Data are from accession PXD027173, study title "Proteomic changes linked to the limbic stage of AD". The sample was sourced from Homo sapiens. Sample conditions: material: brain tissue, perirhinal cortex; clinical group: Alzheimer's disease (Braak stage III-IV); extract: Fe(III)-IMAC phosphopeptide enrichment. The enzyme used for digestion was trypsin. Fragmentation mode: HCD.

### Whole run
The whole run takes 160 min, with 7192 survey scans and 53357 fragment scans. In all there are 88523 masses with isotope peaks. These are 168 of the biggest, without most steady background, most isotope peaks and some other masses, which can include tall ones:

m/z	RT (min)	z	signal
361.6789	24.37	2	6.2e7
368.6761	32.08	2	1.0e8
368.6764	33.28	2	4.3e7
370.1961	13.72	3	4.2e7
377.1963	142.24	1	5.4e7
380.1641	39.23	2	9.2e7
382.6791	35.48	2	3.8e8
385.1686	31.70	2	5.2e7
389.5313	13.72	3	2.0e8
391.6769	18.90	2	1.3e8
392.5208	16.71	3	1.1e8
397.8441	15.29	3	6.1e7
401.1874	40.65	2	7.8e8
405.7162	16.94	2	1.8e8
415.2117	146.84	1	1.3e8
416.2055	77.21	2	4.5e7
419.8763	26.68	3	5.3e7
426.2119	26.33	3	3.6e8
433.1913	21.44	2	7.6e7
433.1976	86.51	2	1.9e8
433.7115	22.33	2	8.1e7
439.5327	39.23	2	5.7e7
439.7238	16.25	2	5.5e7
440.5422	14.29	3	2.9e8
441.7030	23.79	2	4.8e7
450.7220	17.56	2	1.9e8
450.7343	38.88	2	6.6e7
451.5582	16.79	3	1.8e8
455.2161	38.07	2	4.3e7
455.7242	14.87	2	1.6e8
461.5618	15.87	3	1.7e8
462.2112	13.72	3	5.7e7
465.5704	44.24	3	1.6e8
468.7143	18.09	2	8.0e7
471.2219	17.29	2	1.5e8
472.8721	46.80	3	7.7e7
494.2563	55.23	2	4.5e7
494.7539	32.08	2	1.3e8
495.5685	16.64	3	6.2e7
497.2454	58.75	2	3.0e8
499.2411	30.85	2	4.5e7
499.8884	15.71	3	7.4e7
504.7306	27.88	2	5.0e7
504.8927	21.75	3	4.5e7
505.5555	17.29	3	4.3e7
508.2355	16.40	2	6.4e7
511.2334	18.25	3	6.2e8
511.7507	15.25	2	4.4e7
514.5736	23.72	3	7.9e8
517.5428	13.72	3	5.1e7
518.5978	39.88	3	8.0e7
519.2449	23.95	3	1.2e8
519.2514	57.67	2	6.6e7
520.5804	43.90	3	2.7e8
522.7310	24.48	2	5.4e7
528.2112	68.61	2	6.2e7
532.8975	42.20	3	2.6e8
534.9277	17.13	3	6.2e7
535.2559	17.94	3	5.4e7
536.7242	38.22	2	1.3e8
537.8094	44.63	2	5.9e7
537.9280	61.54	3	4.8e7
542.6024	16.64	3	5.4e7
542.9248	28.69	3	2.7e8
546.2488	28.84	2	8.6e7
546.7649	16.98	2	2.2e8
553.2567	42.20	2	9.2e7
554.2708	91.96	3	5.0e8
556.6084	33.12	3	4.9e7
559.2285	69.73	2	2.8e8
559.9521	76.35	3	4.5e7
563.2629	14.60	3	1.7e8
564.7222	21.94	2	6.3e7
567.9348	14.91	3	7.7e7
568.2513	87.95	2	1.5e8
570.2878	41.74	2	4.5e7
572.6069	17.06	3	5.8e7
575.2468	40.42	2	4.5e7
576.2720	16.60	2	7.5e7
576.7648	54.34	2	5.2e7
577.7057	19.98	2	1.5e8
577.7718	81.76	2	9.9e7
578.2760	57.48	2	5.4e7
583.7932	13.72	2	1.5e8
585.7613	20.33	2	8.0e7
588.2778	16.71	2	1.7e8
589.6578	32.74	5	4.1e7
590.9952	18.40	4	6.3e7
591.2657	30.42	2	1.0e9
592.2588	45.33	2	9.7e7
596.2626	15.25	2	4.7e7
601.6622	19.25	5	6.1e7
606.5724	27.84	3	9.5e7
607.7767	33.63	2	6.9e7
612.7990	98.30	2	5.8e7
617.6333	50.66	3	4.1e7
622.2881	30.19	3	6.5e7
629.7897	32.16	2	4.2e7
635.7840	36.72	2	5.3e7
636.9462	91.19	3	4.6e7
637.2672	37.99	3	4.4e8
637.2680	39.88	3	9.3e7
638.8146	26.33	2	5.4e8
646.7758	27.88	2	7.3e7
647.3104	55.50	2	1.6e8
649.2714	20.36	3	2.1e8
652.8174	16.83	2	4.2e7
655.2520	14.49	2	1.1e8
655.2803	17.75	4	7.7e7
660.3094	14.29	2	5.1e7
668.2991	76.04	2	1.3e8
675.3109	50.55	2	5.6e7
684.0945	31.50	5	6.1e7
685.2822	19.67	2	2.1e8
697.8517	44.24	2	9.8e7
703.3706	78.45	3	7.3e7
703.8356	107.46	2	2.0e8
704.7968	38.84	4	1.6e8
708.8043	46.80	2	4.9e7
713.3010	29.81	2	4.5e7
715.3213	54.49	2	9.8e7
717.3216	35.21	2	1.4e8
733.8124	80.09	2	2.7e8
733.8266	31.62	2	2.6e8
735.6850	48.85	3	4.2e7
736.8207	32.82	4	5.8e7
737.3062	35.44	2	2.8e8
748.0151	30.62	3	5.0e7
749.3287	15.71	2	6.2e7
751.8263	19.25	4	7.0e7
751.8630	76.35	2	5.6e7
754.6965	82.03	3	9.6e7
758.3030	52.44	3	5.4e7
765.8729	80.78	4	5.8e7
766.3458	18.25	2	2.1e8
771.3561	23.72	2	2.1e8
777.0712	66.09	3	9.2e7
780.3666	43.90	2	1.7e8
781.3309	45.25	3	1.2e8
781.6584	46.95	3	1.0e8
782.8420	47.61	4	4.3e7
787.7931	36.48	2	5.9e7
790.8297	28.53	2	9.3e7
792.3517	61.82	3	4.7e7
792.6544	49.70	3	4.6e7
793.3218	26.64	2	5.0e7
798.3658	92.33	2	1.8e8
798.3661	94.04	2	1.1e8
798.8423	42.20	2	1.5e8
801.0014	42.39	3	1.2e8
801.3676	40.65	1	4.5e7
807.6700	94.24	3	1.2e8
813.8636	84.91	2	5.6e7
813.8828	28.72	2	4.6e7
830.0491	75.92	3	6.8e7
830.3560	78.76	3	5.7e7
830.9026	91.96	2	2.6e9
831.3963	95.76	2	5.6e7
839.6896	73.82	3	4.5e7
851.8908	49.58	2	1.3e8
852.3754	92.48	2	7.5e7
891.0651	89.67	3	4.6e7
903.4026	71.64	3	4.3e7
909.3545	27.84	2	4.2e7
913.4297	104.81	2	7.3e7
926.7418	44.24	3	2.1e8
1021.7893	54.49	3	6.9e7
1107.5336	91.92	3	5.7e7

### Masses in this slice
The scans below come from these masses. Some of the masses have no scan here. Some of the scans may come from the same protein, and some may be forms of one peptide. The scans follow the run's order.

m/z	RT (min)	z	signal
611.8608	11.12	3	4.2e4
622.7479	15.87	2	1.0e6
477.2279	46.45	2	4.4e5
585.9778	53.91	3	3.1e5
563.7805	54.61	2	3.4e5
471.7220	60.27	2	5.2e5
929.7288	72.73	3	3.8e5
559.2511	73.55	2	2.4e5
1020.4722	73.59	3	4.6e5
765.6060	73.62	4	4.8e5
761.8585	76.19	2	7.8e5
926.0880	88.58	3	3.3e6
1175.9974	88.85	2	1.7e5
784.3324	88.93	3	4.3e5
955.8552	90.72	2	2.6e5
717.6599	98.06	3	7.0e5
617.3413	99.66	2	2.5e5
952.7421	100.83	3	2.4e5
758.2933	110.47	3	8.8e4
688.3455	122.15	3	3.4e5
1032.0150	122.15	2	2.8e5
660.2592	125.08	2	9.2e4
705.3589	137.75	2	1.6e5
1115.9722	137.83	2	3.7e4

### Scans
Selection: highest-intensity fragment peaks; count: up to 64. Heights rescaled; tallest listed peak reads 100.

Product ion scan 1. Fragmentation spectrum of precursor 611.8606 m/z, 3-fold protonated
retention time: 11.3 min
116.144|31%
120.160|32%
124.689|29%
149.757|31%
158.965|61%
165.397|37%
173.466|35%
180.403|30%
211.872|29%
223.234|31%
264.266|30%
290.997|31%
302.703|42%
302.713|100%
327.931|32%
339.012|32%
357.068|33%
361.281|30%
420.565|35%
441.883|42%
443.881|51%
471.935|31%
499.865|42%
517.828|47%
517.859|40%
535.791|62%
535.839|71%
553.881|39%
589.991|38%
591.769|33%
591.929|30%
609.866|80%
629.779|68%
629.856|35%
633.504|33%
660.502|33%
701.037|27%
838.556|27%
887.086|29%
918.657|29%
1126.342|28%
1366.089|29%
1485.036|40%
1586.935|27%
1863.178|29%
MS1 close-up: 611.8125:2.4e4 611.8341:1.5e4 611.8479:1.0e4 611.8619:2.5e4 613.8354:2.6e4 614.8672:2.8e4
Identified fragments: no ion series assigned
Proposed peptides: no confident match

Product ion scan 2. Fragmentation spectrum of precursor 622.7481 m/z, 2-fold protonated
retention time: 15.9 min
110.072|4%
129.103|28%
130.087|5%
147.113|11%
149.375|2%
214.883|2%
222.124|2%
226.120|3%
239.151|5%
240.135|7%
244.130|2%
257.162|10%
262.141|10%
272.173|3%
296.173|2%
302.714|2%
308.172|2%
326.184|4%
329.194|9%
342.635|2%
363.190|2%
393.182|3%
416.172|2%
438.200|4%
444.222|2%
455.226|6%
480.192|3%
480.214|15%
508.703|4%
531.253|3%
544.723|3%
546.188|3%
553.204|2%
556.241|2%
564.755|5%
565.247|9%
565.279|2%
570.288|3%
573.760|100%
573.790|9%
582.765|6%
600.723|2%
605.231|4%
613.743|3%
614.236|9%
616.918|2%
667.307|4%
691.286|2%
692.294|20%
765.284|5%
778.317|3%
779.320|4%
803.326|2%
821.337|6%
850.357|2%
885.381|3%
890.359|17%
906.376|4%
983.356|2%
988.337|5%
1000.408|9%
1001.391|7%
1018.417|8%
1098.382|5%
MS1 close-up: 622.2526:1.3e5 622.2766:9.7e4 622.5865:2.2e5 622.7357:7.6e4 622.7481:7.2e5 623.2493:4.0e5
Identified fragments:
147.11	y1 +K
262.14	y2 +D
244.13	b2 +KD
983.36	b8
1098.38	b9 +D
129.10	y1-H2O
130.09	y1-NH3
1018.42	y9-H3PO4
226.12	b2-H2O
885.38	b8-H3PO4
1000.41	b9-H3PO4
573.76	p-H3PO4 2+
613.74	p-H2O 2+
614.24	p-NH3 2+
Proposed peptides:
* KDDS[Phospho]PC[Carbamidomethyl]SLDK 75%
* KDDSPC[Carbamidomethyl]S[Phospho]LDK 15%
The fragments leave the site open.

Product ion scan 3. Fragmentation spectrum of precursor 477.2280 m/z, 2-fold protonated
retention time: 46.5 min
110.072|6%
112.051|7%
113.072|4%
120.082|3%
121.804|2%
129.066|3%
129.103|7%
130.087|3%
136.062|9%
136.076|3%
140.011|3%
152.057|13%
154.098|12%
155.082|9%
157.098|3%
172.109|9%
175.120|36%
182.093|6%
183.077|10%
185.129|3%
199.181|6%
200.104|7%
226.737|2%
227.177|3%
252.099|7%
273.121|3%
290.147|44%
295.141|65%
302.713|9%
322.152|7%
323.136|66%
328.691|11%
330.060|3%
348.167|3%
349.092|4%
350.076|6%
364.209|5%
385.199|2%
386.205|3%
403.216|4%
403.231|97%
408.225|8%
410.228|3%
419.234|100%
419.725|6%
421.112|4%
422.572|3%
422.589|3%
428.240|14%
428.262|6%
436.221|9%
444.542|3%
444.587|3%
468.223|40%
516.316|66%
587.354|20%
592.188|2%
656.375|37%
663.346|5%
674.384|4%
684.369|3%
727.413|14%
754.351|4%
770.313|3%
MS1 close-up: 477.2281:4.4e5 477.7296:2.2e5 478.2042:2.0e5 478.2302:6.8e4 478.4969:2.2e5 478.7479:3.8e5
Identified fragments:
175.12	y1 +R
290.15	y2 +D
403.23	y3 +I
516.32	y4 +L
587.35	y5 +A
754.35	y6 +S[Phospho]
200.10	b2 +QA
273.12	y2-NH3
386.21	y3-NH3
656.38	y6-H3PO4
328.69	y6-H3PO4 2+
727.41	y7-H3PO4
364.21	y7-H3PO4 2+
182.09	b2-H2O
183.08	b2-NH3
349.09	b3-H2O
350.08	b3-NH3
421.11	b4-NH3
172.11	a2
428.24	p-H3PO4 2+
468.22	p-H2O 2+
185.13	AL internal
199.18	LI-CO internal
227.18	LI internal
Proposed peptides:
* QAS[Phospho]ALIDR 90%

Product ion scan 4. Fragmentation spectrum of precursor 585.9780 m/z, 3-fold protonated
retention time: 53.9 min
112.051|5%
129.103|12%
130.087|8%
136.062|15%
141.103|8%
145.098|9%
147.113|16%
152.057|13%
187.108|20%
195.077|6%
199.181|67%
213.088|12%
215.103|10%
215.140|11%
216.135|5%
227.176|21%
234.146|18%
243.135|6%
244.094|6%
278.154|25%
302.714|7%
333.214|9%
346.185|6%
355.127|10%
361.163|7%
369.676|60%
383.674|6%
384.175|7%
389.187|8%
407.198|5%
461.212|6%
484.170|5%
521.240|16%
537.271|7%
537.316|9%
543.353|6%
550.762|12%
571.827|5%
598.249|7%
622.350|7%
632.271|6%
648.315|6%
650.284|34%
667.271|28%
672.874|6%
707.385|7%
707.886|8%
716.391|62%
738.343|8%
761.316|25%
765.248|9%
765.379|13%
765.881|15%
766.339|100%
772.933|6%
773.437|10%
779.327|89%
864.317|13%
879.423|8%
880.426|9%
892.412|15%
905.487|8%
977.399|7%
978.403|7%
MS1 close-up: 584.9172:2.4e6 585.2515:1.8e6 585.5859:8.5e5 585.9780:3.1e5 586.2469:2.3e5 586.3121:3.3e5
Identified fragments:
147.11	y1 +K
234.15	y2 +S
333.21	y3 +V
543.35	y5 +PI
773.44	y7 +ET
765.38	y14 2+
227.18	b2 +II
129.10	y1-H2O
130.09	y1-NH3
216.14	y2-H2O
215.14	y4-NH3 2+
571.83	y11-H3PO4 2+
622.35	y12-H3PO4 2+
672.87	y13-H3PO4 2+
716.39	y14-H3PO4 2+
772.93	y15-H3PO4 2+
199.18	a2
765.88	y14 2+ M+1
Proposed peptides:
* IISTTAS[Phospho]KTETPIVSK 40%
* IISTTASKT[Phospho]ETPIVSK 30%
* IISTTASKTET[Phospho]PIVSK 25%
The fragments leave the site open.

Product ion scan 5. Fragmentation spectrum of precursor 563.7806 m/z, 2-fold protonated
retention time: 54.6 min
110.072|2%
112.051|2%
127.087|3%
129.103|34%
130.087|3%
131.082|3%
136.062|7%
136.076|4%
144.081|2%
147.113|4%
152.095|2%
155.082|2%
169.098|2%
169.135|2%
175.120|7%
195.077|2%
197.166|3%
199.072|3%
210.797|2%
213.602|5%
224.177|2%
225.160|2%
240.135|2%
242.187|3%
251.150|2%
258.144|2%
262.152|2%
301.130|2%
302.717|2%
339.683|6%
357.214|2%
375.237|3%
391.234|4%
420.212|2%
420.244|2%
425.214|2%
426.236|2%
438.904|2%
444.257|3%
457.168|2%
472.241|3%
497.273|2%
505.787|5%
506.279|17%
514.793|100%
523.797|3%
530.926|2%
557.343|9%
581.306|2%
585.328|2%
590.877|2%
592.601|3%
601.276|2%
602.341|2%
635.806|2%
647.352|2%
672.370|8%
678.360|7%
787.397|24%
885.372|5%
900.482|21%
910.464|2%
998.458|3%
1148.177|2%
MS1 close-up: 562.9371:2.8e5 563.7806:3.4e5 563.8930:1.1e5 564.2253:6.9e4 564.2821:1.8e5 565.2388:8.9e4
Identified fragments:
175.12	y1 +R
262.15	y2 +S
375.24	y3 +L
885.37	y7
998.46	y8 +L
242.19	b2 +KL
357.21	b3 +D
472.24	b4 +D
585.33	b5 +L
444.26	y4-H3PO4
557.34	y5-H3PO4
672.37	y6-H3PO4
787.40	y7-H3PO4
900.48	y8-H3PO4
224.18	b2-H2O
225.16	b2-NH3
514.79	p-H3PO4 2+
Proposed peptides:
* KLDDLS[Phospho]LSR 99%

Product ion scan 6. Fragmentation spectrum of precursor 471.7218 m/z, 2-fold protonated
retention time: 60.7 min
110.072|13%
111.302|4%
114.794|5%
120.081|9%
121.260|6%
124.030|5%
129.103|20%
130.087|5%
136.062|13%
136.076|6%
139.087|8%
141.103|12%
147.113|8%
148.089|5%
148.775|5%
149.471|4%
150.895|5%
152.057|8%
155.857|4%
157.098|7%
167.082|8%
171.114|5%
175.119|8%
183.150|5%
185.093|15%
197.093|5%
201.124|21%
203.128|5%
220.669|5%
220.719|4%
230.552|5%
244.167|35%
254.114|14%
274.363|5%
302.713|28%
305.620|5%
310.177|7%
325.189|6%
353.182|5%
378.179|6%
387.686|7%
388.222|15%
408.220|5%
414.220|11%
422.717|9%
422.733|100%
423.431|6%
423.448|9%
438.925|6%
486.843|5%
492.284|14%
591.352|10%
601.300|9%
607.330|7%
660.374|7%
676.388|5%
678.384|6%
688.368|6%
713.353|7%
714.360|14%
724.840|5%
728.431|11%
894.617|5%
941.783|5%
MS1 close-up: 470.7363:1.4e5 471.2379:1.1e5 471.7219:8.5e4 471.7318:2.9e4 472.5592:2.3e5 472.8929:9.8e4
Identified fragments:
147.11	y1 +K
244.17	y2 +P
492.28	y4 +TF
591.35	y5 +V
678.38	y6 +S
388.22	y7 2+ +P
129.10	y1-H2O
130.09	y1-NH3
660.37	y6-H2O
167.08	b2-H3PO4
254.11	b3-H3PO4
353.18	b4-H3PO4
601.30	b6-H3PO4
422.73	p-H3PO4 2+
120.08	F immonium
Proposed peptides:
* S[Phospho]PSVTFPK 98%

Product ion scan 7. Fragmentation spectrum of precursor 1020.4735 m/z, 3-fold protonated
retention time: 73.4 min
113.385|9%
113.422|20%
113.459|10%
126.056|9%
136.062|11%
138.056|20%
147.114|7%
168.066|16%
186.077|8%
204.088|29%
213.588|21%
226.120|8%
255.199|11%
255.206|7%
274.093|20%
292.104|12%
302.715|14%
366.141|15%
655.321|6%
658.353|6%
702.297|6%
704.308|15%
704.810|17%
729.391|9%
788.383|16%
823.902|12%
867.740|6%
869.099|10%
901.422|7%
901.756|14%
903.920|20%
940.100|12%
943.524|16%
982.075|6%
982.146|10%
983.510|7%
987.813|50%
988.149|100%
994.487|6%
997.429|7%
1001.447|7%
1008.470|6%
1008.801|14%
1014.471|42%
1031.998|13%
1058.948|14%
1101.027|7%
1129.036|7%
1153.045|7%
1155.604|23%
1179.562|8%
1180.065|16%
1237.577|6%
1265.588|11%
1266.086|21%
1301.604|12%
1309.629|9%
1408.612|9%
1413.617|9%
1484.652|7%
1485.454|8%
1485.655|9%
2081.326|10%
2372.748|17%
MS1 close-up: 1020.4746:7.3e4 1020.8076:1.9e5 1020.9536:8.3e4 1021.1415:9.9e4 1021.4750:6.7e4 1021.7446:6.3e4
Identified fragments:
658.35	y6
729.39	y7 +A
943.52	y9 +TL
1155.60	y11 +PD
788.38	y14 2+ +PRS[Phospho]
823.90	y15 2+ +A
1032.00	y19 2+
1129.04	y21 2+ +GH
1179.56	y22 2+ +T
1265.59	y24 2+ +GD
901.42	y26 3+ +TA
702.30	b7
997.43	b10 +TGH
1413.62	b14
1484.65	b15 +A
1058.95	b20 2+
903.92	b18-H3PO4 2+
987.81	p-H3PO4 3+
1014.47	p-H2O 3+
901.76	y26 3+ M+1
988.15	p-H3PO4 3+ M+1
1180.07	y22 2+ M+1
1266.09	y24 2+ M+1
1485.66	b15 M+1
Proposed peptides:
* LEDTAGDTGHSSLEAPRS[Phospho]PDTLAPVASER 90%

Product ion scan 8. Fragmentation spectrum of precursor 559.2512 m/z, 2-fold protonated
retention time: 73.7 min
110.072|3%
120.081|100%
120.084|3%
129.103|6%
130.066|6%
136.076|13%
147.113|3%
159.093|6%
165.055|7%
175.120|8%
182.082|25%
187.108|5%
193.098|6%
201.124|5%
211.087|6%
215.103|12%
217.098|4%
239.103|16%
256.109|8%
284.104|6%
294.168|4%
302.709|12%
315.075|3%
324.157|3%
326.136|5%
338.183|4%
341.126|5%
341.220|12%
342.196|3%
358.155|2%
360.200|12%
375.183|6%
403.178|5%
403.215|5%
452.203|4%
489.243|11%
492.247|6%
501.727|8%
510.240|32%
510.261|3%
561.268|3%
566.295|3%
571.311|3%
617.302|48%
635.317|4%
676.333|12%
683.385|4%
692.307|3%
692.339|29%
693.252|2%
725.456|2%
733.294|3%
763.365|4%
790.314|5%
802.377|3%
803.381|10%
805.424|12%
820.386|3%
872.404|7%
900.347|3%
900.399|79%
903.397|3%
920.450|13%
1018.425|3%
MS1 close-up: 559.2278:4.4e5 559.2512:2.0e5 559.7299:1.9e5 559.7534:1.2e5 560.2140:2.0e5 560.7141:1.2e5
Identified fragments:
175.12	y1 +R
338.18	y2 +Y
566.30	y4 +EV
733.29	y5 +S[Phospho]
790.31	y6 +G
903.40	y7 +L
452.20	y7 2+
1018.43	y8 +D
215.10	b2 +VD
635.32	y5-H3PO4
692.34	y6-H3PO4
805.42	y7-H3PO4
403.22	y7-H3PO4 2+
920.45	y8-H3PO4
187.11	a2
510.26	p-H3PO4 2+
136.08	Y immonium
Proposed peptides:
* VDLGS[Phospho]EVYR 99%

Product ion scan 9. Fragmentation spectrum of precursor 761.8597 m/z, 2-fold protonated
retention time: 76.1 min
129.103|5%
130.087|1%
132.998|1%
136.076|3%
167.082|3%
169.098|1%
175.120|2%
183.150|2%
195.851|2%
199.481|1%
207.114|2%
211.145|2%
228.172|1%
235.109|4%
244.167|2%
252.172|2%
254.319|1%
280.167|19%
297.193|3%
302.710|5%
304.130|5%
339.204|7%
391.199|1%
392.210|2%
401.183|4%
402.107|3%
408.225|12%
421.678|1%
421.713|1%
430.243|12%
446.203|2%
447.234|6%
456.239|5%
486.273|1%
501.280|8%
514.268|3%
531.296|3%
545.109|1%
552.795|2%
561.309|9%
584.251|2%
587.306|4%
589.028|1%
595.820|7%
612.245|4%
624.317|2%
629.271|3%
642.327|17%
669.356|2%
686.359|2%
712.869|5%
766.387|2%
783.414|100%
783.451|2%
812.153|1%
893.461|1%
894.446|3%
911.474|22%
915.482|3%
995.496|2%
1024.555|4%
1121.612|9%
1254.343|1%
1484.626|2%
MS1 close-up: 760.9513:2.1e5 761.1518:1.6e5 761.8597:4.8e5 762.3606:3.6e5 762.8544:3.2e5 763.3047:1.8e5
Identified fragments:
175.12	y1 +R
430.24	y4 +PTG
501.28	y5 +A
686.36	y7 +GQ
783.41	y8 +P
392.21	y8 2+
911.47	y9 +Q
456.24	y9 2+
1024.56	y10 +L
1121.61	y11 +P
561.31	y11 2+
235.11	b2 +SF
402.11	b3 +S[Phospho]
612.25	b5 +PL
766.39	y8-NH3
893.46	y9-H2O
894.45	y9-NH3
447.23	y9-H2O 2+
552.80	y11-NH3 2+
595.82	y12-H3PO4 2+
669.36	y13-H3PO4 2+
304.13	b3-H3PO4
401.18	b4-H3PO4
514.27	b5-H3PO4
642.33	b6-H3PO4
995.50	b10-H3PO4
207.11	a2
584.25	a5
712.87	p-H3PO4 2+
169.10	AP internal
183.15	PL-CO internal
211.15	PL internal
339.20	PLQ internal
Proposed peptides:
* SFS[Phospho]PLQPGQAPTGR 99%

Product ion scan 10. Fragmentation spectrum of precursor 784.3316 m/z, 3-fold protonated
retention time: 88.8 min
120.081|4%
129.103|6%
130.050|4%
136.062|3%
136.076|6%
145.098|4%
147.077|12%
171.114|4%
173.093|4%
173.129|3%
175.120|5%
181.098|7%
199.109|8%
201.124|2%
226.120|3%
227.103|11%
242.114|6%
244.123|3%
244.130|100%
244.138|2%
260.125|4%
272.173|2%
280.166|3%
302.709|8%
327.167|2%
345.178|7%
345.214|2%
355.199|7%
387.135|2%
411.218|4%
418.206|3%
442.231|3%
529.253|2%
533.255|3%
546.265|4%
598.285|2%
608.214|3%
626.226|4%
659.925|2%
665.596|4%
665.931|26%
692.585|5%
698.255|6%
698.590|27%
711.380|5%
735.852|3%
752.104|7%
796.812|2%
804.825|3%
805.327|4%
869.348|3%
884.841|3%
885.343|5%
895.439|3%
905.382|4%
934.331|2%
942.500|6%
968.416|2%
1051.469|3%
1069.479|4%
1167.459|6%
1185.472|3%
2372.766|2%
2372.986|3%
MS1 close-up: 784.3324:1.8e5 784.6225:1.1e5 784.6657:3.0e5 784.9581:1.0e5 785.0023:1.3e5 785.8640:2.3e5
Identified fragments:
147.08	y1 +Q
244.13	y2 +P
345.18	y3 +T
869.35	y8
968.42	y9 +V
173.09	b2 +TA
260.13	b3 +S
1185.47	b12
130.05	y1-NH3
226.12	y2-H2O
227.10	y2-NH3
327.17	y3-H2O
242.11	b3-H2O
355.20	b4-H2O
442.23	b5-H2O
1167.46	b12-H2O
145.10	a2
171.11	TP-CO internal
173.13	SI-CO internal
181.10	TP-H2O internal
199.11	TP internal
201.12	SI internal
136.08	Y immonium
Proposed peptides:
* TASISSS[Phospho]PSEGTPTVGSYGC[Carbamidomethyl]TPQ 45%
* TASISSSPS[Phospho]EGTPTVGSYGC[Carbamidomethyl]TPQ 15%
* TASISSSPSEGT[Phospho]PTVGSYGC[Carbamidomethyl]TPQ 15%
* TASISS[Phospho]SPSEGTPTVGSYGC[Carbamidomethyl]TPQ 10%
The fragments leave the site open.

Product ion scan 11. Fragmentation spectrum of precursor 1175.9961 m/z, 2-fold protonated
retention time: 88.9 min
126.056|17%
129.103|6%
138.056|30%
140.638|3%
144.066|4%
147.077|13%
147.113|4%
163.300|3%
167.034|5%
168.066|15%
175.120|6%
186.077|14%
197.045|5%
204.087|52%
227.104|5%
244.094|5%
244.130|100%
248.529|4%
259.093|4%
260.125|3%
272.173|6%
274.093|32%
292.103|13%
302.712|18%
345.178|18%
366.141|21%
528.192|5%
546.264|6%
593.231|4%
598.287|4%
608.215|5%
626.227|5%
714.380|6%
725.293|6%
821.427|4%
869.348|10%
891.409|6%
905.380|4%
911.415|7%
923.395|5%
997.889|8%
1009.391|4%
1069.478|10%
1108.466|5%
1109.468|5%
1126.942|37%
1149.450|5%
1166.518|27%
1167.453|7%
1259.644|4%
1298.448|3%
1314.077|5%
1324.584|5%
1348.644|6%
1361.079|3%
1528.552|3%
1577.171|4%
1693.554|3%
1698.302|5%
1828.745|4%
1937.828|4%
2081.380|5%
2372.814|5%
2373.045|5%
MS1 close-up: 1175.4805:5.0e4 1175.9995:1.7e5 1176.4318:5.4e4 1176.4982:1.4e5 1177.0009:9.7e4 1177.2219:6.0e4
Identified fragments:
147.08	y1 +Q
244.13	y2 +P
345.18	y3 +T
725.29	y6 +YGC[Carbamidomethyl]
869.35	y8 +GS
1166.52	y11 +PTV
1324.58	y13 +GT
260.13	b3 +TAS
227.10	y2-NH3
1009.39	b10-H2O
1167.45	b12-H2O
Proposed peptides:
* TASISSS[Phospho]PSEGTPTVGSYGC[Carbamidomethyl]TPQ 50%
* TASISS[Phospho]SPSEGTPTVGSYGC[Carbamidomethyl]TPQ 15%
* TASIS[Phospho]SSPSEGTPTVGSYGC[Carbamidomethyl]TPQ 10%
* TASISSSPS[Phospho]EGTPTVGSYGC[Carbamidomethyl]TPQ 10%
The fragments leave the site open.

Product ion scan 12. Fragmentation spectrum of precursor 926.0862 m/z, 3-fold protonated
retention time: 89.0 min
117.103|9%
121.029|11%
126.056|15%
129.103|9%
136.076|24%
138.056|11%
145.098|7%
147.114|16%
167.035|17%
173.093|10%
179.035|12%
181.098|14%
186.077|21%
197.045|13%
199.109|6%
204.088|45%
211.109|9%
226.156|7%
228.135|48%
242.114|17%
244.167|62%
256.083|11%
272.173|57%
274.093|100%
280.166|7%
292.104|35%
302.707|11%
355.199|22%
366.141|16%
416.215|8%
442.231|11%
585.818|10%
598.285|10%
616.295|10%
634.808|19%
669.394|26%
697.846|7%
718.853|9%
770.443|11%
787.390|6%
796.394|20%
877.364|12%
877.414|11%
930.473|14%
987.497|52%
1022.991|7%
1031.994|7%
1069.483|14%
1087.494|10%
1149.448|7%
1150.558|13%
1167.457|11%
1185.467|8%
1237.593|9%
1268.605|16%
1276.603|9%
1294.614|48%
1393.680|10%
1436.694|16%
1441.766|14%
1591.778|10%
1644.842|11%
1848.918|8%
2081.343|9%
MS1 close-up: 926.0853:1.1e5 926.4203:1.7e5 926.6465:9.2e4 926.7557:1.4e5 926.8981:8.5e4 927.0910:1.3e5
Identified fragments:
147.11	y1 +K
244.17	y2 +P
669.39	y6
770.44	y7 +T
930.47	y8 +C[Carbamidomethyl]
987.50	y9 +G
1150.56	y10 +Y
1237.59	y11 +S
1294.61	y12 +G
1393.68	y13 +V
1591.78	y15 +PT
796.39	y15 2+
1031.99	y20 2+
173.09	b2 +TA
1185.47	b12
129.10	y1-H2O
226.16	y2-H2O
1276.60	y12-H2O
787.39	y15-H2O 2+
1022.99	y20-H2O 2+
242.11	b3-H2O
355.20	b4-H2O
442.23	b5-H2O
616.30	b7-H3PO4
1087.49	b12-H3PO4
1167.46	b12-H2O
145.10	a2
181.10	TP-H2O internal
199.11	TP internal
136.08	Y immonium
Proposed peptides:
* TASISSS[Phospho]PSEGTPTVGSYGC[Carbamidomethyl]TPQSLPK 50%
* TAS[Phospho]ISSSPSEGTPTVGSYGC[Carbamidomethyl]TPQSLPK 20%
* TASISS[Phospho]SPSEGTPTVGSYGC[Carbamidomethyl]TPQSLPK 10%
* TASIS[Phospho]SSPSEGTPTVGSYGC[Carbamidomethyl]TPQSLPK 10%
The fragments leave the site open.

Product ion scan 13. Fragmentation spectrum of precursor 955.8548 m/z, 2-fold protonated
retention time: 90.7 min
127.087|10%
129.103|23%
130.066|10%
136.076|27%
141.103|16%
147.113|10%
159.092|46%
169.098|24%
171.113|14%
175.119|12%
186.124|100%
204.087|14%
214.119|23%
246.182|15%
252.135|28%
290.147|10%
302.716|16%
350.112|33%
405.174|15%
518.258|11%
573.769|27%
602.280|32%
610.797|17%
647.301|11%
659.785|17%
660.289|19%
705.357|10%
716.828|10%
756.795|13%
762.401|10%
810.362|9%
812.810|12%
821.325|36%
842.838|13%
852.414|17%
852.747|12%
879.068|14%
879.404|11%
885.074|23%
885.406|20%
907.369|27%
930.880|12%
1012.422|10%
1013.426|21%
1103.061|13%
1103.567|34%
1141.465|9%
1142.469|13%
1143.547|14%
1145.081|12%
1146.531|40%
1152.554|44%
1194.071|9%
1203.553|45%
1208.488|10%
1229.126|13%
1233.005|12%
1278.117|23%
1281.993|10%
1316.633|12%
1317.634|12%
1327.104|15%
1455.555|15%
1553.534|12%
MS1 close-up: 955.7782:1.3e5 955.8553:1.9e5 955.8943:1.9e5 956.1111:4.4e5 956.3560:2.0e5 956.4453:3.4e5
Identified fragments:
175.12	y1 +R
290.15	y2 +D
405.17	y3 +D
518.26	y4 +I
647.30	y5 +E
810.36	y6 +Y
1012.42	y8 +SD
1141.47	y9 +E
136.08	Y immonium
159.09	W immonium
1142.47	y9 M+1
Proposed peptides:
* TAWS[Phospho]DEESDYEIDDR 70%
* T[Phospho]AWSDEESDYEIDDR 25%
The fragments leave the site open.

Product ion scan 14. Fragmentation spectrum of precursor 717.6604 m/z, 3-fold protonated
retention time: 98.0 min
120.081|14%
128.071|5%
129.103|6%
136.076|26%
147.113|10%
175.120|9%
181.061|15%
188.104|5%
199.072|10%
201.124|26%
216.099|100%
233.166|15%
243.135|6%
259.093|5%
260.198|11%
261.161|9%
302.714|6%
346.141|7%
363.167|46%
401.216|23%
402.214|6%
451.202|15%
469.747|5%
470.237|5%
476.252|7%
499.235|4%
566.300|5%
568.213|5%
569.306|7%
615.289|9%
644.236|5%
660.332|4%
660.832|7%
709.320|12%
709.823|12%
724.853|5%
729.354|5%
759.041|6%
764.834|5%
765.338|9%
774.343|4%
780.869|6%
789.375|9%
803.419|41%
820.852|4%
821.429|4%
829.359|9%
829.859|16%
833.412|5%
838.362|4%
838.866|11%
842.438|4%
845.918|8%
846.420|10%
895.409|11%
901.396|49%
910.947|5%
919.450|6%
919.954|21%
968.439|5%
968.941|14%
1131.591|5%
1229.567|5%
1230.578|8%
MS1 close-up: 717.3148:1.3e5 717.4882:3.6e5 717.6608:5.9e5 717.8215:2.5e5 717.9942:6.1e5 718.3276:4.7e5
Identified fragments:
175.12	y1 +R
401.22	y3 +PE
568.21	y4 +S[Phospho]
901.40	y7 +PHV
451.20	y7 2+
1229.57	y11
615.29	y11 2+
709.32	y13 2+ +GM
838.36	y15 2+ +EE
968.44	y17 2+ +FL
216.10	b2 +SQ
363.17	b3 +F
476.25	b4 +L
470.24	y4-H3PO4
569.31	y5-H3PO4
803.42	y7-H3PO4
402.21	y7-H3PO4 2+
499.24	y8-NH3 2+
1131.59	y11-H3PO4
566.30	y11-H3PO4 2+
660.33	y13-H3PO4 2+
724.85	y14-H3PO4 2+
764.83	y14-H2O 2+
789.38	y15-H3PO4 2+
829.36	y15-H2O 2+
845.92	y16-H3PO4 2+
919.45	y17-H3PO4 2+
199.07	b2-NH3
346.14	b3-NH3
188.10	a2
233.17	FL-CO internal
243.14	LE internal
259.09	EE internal
261.16	FL internal
120.08	F immonium
660.83	y13-H3PO4 2+ M+1
709.82	y13 2+ M+1
765.34	y14-H2O 2+ M+1
829.86	y15-H2O 2+ M+1
846.42	y16-H3PO4 2+ M+1
Proposed peptides:
* SQFLEEGMGGTIPHVS[Phospho]PER 99%

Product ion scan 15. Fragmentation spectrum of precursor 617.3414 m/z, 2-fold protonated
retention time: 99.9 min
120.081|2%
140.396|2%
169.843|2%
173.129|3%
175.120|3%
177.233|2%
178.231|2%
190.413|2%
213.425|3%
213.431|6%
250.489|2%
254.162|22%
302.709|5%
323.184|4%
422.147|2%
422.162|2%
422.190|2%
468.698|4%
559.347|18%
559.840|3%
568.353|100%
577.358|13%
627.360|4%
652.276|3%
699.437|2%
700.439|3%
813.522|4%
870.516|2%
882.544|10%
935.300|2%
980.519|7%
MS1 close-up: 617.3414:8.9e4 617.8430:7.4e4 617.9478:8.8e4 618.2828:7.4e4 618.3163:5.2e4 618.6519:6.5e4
Identified fragments:
175.12	y1 +R
700.44	y6
813.52	y7 +L
980.52	y8 +S[Phospho]
254.16	b2 +RP
882.54	y8-H3PO4
323.18	b3-H3PO4
568.35	p-H3PO4 2+
Proposed peptides:
* RPS[Phospho]LGELLLR 90%

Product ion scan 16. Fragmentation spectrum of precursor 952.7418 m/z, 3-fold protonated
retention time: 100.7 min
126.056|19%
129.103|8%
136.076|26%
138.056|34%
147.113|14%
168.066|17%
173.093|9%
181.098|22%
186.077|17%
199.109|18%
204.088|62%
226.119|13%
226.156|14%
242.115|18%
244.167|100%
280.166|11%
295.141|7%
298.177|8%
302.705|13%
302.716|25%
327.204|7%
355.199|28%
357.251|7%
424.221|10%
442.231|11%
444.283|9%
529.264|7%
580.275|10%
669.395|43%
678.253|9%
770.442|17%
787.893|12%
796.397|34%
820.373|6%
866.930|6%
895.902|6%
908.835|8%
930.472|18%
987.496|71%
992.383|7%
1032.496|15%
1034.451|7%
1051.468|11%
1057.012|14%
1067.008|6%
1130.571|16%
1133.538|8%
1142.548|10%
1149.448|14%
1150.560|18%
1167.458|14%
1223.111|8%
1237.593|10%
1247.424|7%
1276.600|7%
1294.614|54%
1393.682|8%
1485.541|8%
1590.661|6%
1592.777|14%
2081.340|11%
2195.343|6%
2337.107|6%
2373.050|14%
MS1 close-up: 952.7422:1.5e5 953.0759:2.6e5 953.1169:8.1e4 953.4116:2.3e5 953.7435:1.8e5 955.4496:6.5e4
Identified fragments:
147.11	y1 +K
244.17	y2 +P
357.25	y3 +L
444.28	y4 +S
669.40	y6 +PQ
770.44	y7 +T
930.47	y8 +C[Carbamidomethyl]
987.50	y9 +G
1150.56	y10 +Y
1237.59	y11 +S
1294.61	y12 +G
1393.68	y13 +V
796.40	y15 2+ +PT
173.09	b2 +TA
129.10	y1-H2O
226.16	y2-H2O
1133.54	y10-NH3
1276.60	y12-H2O
242.12	b3-H3PO4
355.20	b4-H3PO4
442.23	b5-H3PO4
529.26	b6-H3PO4
1167.46	b12-H3PO4
1247.42	b12-H2O
181.10	TP-H2O internal
199.11	TP internal
226.12	PQ internal
280.17	PTV-H2O internal
298.18	PTV internal
136.08	Y immonium
Proposed peptides:
* TAS[Phospho]ISSS[Phospho]PSEGTPTVGSYGC[Carbamidomethyl]TPQSLPK 30%
* TASIS[Phospho]SS[Phospho]PSEGTPTVGSYGC[Carbamidomethyl]TPQSLPK 15%
* TASISS[Phospho]S[Phospho]PSEGTPTVGSYGC[Carbamidomethyl]TPQSLPK 15%
* TASISSS[Phospho]PS[Phospho]EGTPTVGSYGC[Carbamidomethyl]TPQSLPK 15%
The fragments leave the site open.

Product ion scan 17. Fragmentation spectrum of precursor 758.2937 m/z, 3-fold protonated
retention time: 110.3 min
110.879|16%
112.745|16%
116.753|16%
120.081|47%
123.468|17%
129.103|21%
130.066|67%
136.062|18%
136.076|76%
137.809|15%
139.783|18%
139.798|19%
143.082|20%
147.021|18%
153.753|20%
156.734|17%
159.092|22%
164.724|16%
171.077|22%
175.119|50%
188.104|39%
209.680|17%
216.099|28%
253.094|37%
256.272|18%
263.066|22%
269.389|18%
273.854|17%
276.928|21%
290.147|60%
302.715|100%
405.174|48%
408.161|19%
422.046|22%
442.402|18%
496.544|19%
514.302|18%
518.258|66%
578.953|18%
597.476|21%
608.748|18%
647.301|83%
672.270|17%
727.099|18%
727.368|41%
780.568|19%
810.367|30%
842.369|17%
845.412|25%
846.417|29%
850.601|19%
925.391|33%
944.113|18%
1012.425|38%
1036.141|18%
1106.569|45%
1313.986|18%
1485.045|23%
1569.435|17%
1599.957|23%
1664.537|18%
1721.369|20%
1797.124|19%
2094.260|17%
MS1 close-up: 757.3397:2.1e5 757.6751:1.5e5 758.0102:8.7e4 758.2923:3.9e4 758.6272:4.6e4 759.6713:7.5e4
Identified fragments:
175.12	y1 +R
290.15	y2 +D
405.17	y3 +D
518.26	y4 +I
647.30	y5 +E
810.37	y6 +Y
925.39	y7 +D
1012.43	y8 +S
216.10	b2 +NT
188.10	a2
120.08	F immonium
136.08	Y immonium
159.09	W immonium
Proposed peptides:
* NTFT[Phospho]AWSDEESDYEIDDR 55%
* NTFTAWS[Phospho]DEESDYEIDDR 40%
The fragments leave the site open.

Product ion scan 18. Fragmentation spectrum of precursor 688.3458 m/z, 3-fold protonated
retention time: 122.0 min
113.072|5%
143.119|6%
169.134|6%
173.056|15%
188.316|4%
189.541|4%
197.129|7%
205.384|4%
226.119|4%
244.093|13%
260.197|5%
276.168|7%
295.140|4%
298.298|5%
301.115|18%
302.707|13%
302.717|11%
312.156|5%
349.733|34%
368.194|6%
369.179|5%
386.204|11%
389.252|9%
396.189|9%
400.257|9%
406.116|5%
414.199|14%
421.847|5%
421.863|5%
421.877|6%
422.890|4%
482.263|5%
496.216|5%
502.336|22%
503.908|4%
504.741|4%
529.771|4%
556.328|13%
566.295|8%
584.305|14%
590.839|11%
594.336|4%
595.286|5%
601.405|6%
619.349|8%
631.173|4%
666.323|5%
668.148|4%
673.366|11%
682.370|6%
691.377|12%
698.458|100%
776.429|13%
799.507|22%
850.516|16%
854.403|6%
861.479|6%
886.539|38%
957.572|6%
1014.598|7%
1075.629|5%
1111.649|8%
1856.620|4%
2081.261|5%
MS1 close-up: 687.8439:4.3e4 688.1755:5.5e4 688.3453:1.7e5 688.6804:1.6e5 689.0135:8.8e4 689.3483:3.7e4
Identified fragments:
276.17	y2 +TR
389.25	y3 +L
502.34	y4 +L
601.41	y5 +V
698.46	y6 +P
349.73	y6 2+
799.51	y7 +T
400.26	y7 2+
886.54	y8 +S
957.57	y9 +A
1014.60	y10 +G
1111.65	y11 +P
556.33	y11 2+
173.06	b2 +DG
244.09	b3 +A
301.12	b4 +G
414.20	b5 +L
584.31	b7 +GL
590.84	y12-H3PO4 2+
619.35	y13-H3PO4 2+
691.38	y15-H3PO4 2+
776.43	y17-H3PO4 2+
861.48	y19-H3PO4 2+
396.19	b5-H2O
566.30	b7-H2O
854.40	b11-H3PO4
386.20	a5
169.13	PV-CO internal
197.13	PV internal
226.12	PGA internal
Proposed peptides:
* DGAGLGLSGGS[Phospho]PGASTPVLLTR 98%

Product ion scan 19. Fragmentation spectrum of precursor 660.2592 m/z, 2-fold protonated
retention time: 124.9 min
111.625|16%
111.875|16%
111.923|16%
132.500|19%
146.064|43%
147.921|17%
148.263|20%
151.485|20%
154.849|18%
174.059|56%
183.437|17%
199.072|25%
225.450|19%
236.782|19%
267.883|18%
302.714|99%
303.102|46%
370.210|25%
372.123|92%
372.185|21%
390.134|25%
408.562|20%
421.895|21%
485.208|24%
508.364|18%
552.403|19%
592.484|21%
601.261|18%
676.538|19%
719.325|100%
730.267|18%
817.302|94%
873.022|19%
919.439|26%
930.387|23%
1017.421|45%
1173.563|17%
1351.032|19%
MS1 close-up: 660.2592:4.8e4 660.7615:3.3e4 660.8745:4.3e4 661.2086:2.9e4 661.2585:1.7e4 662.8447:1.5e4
Identified fragments:
730.27	y6
817.30	y7 +S
930.39	y8 +I
1017.42	y9 +S
174.06	b1 +[Acetyl]-M
303.10	b2 +E
390.13	b3 +S
370.21	y4-H3PO4
719.33	y7-H3PO4
919.44	y9-H3PO4
372.12	b3-H2O
485.21	b4-H2O
146.06	a1
Proposed peptides:
* [Acetyl]-MESISMMGS[Phospho]PK 99%

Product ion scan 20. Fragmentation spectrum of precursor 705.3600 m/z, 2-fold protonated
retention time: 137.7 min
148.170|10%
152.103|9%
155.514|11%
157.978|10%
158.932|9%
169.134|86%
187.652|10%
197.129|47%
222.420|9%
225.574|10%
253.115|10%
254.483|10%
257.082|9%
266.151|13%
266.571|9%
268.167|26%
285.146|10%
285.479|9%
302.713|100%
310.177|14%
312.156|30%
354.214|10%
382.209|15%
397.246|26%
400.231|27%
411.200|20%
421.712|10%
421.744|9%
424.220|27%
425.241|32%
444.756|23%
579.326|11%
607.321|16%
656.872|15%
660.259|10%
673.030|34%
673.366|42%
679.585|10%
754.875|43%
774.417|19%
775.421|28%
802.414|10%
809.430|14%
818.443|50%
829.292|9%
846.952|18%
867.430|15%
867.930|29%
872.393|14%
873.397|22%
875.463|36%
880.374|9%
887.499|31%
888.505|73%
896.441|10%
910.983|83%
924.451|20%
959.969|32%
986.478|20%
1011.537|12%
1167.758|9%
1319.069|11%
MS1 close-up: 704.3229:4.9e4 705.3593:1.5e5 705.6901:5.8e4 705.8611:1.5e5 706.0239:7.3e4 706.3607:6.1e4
Identified fragments:
310.18	y2 +YK
424.22	y3 +N
872.39	y7
312.16	b3 +[Gln->pyro-Glu]-QSL
425.24	b4 +L
774.42	y7-H3PO4
887.50	y8-H3PO4
397.25	a4
Proposed peptides:
* [Gln->pyro-Glu]-QSLLLS[Phospho]PALNYK 99%

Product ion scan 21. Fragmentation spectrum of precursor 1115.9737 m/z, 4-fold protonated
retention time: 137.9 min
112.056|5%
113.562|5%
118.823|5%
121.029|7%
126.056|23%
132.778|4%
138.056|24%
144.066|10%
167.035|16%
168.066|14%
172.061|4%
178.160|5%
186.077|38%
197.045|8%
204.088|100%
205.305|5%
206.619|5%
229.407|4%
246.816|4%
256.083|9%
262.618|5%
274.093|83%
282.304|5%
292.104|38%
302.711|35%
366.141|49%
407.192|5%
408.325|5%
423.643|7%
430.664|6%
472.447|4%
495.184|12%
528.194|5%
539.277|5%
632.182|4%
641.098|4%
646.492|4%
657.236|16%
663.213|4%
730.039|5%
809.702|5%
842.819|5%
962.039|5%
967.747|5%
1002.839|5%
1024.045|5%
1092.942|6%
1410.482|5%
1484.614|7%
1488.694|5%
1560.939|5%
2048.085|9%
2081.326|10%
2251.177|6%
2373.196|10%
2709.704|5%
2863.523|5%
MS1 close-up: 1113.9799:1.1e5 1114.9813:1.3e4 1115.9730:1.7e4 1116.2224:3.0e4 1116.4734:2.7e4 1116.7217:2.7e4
Identified fragments: no ion series assigned
Proposed peptides: unassigned

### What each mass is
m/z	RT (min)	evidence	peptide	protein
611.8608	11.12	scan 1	unknown	-
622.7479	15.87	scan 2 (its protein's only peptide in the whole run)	KDDS[Phospho]PC[Carbamidomethyl]SLDK (site uncertain)	LAS2 (rests on one peptide)
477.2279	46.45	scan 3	QAS[Phospho]ALIDR	-
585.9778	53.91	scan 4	IISTTAS[Phospho]KTETPIVSK (site uncertain)	VAPB
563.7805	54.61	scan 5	KLDDLS[Phospho]LSR	PRICKLE1
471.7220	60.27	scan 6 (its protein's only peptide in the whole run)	S[Phospho]PSVTFPK	NICN1 (rests on one peptide)
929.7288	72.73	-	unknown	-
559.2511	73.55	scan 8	VDLGS[Phospho]EVYR	PDLIM4
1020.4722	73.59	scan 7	LEDTAGDTGHSSLEAPRS[Phospho]PDTLAPVASER	CTIF
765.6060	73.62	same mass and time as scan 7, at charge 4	LEDTAGDTGHSSLEAPRS[Phospho]PDTLAPVASER	CTIF
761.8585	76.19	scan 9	SFS[Phospho]PLQPGQAPTGR	ATG9A
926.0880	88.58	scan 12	TASISSS[Phospho]PSEGTPTVGSYGC[Carbamidomethyl]TPQSLPK (site uncertain)	LARP1
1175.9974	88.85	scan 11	TASISSS[Phospho]PSEGTPTVGSYGC[Carbamidomethyl]TPQ (site uncertain)	LARP1
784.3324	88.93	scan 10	TASISSS[Phospho]PSEGTPTVGSYGC[Carbamidomethyl]TPQ (site uncertain)	LARP1
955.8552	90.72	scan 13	TAWS[Phospho]DEESDYEIDDR (site uncertain)	LARP1
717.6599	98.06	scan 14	SQFLEEGMGGTIPHVS[Phospho]PER	STEAP2
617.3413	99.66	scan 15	RPS[Phospho]LGELLLR	FHIP1B
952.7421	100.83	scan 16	TAS[Phospho]ISSS[Phospho]PSEGTPTVGSYGC[Carbamidomethyl]TPQSLPK (only a guess)	LARP1, if the peptide is right
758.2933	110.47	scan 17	NTFT[Phospho]AWSDEESDYEIDDR (site uncertain)	LARP1
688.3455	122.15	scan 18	DGAGLGLSGGS[Phospho]PGASTPVLLTR	FHIP1B
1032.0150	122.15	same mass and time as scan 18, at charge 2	DGAGLGLSGGS[Phospho]PGASTPVLLTR	FHIP1B
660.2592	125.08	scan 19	[Acetyl]-MESISMMGS[Phospho]PK	STEAP2
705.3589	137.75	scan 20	[Gln->pyro-Glu]-QSLLLS[Phospho]PALNYK	PRICKLE1
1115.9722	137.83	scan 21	unknown	-

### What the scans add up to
- Scans 5 and 20: 2 peptides of Prickle-like protein 1 (PRICKLE1, Q96MT3). These scans cover residues 348-359 and 374-382 of its 831 residues.
- Scans 10, 11, 12, 13 and 17: 4 peptides of La-related protein 1 (LARP1, Q6PKG0). These scans cover residues 621-638 and 845-871 of its 1096 residues. Scan 16 may belong here too.
- Scans 14 and 19: 2 peptides of Metalloreductase STEAP2 (STEAP2, Q8NFT2). These scans cover residues 1-11 and 468-486 of its 490 residues.
- Scans 15 and 18: 2 peptides of FHF complex subunit HOOK-interacting protein 1B (FHIP1B, Q8N612). These scans cover residues 857-866 and 887-908 of its 972 residues.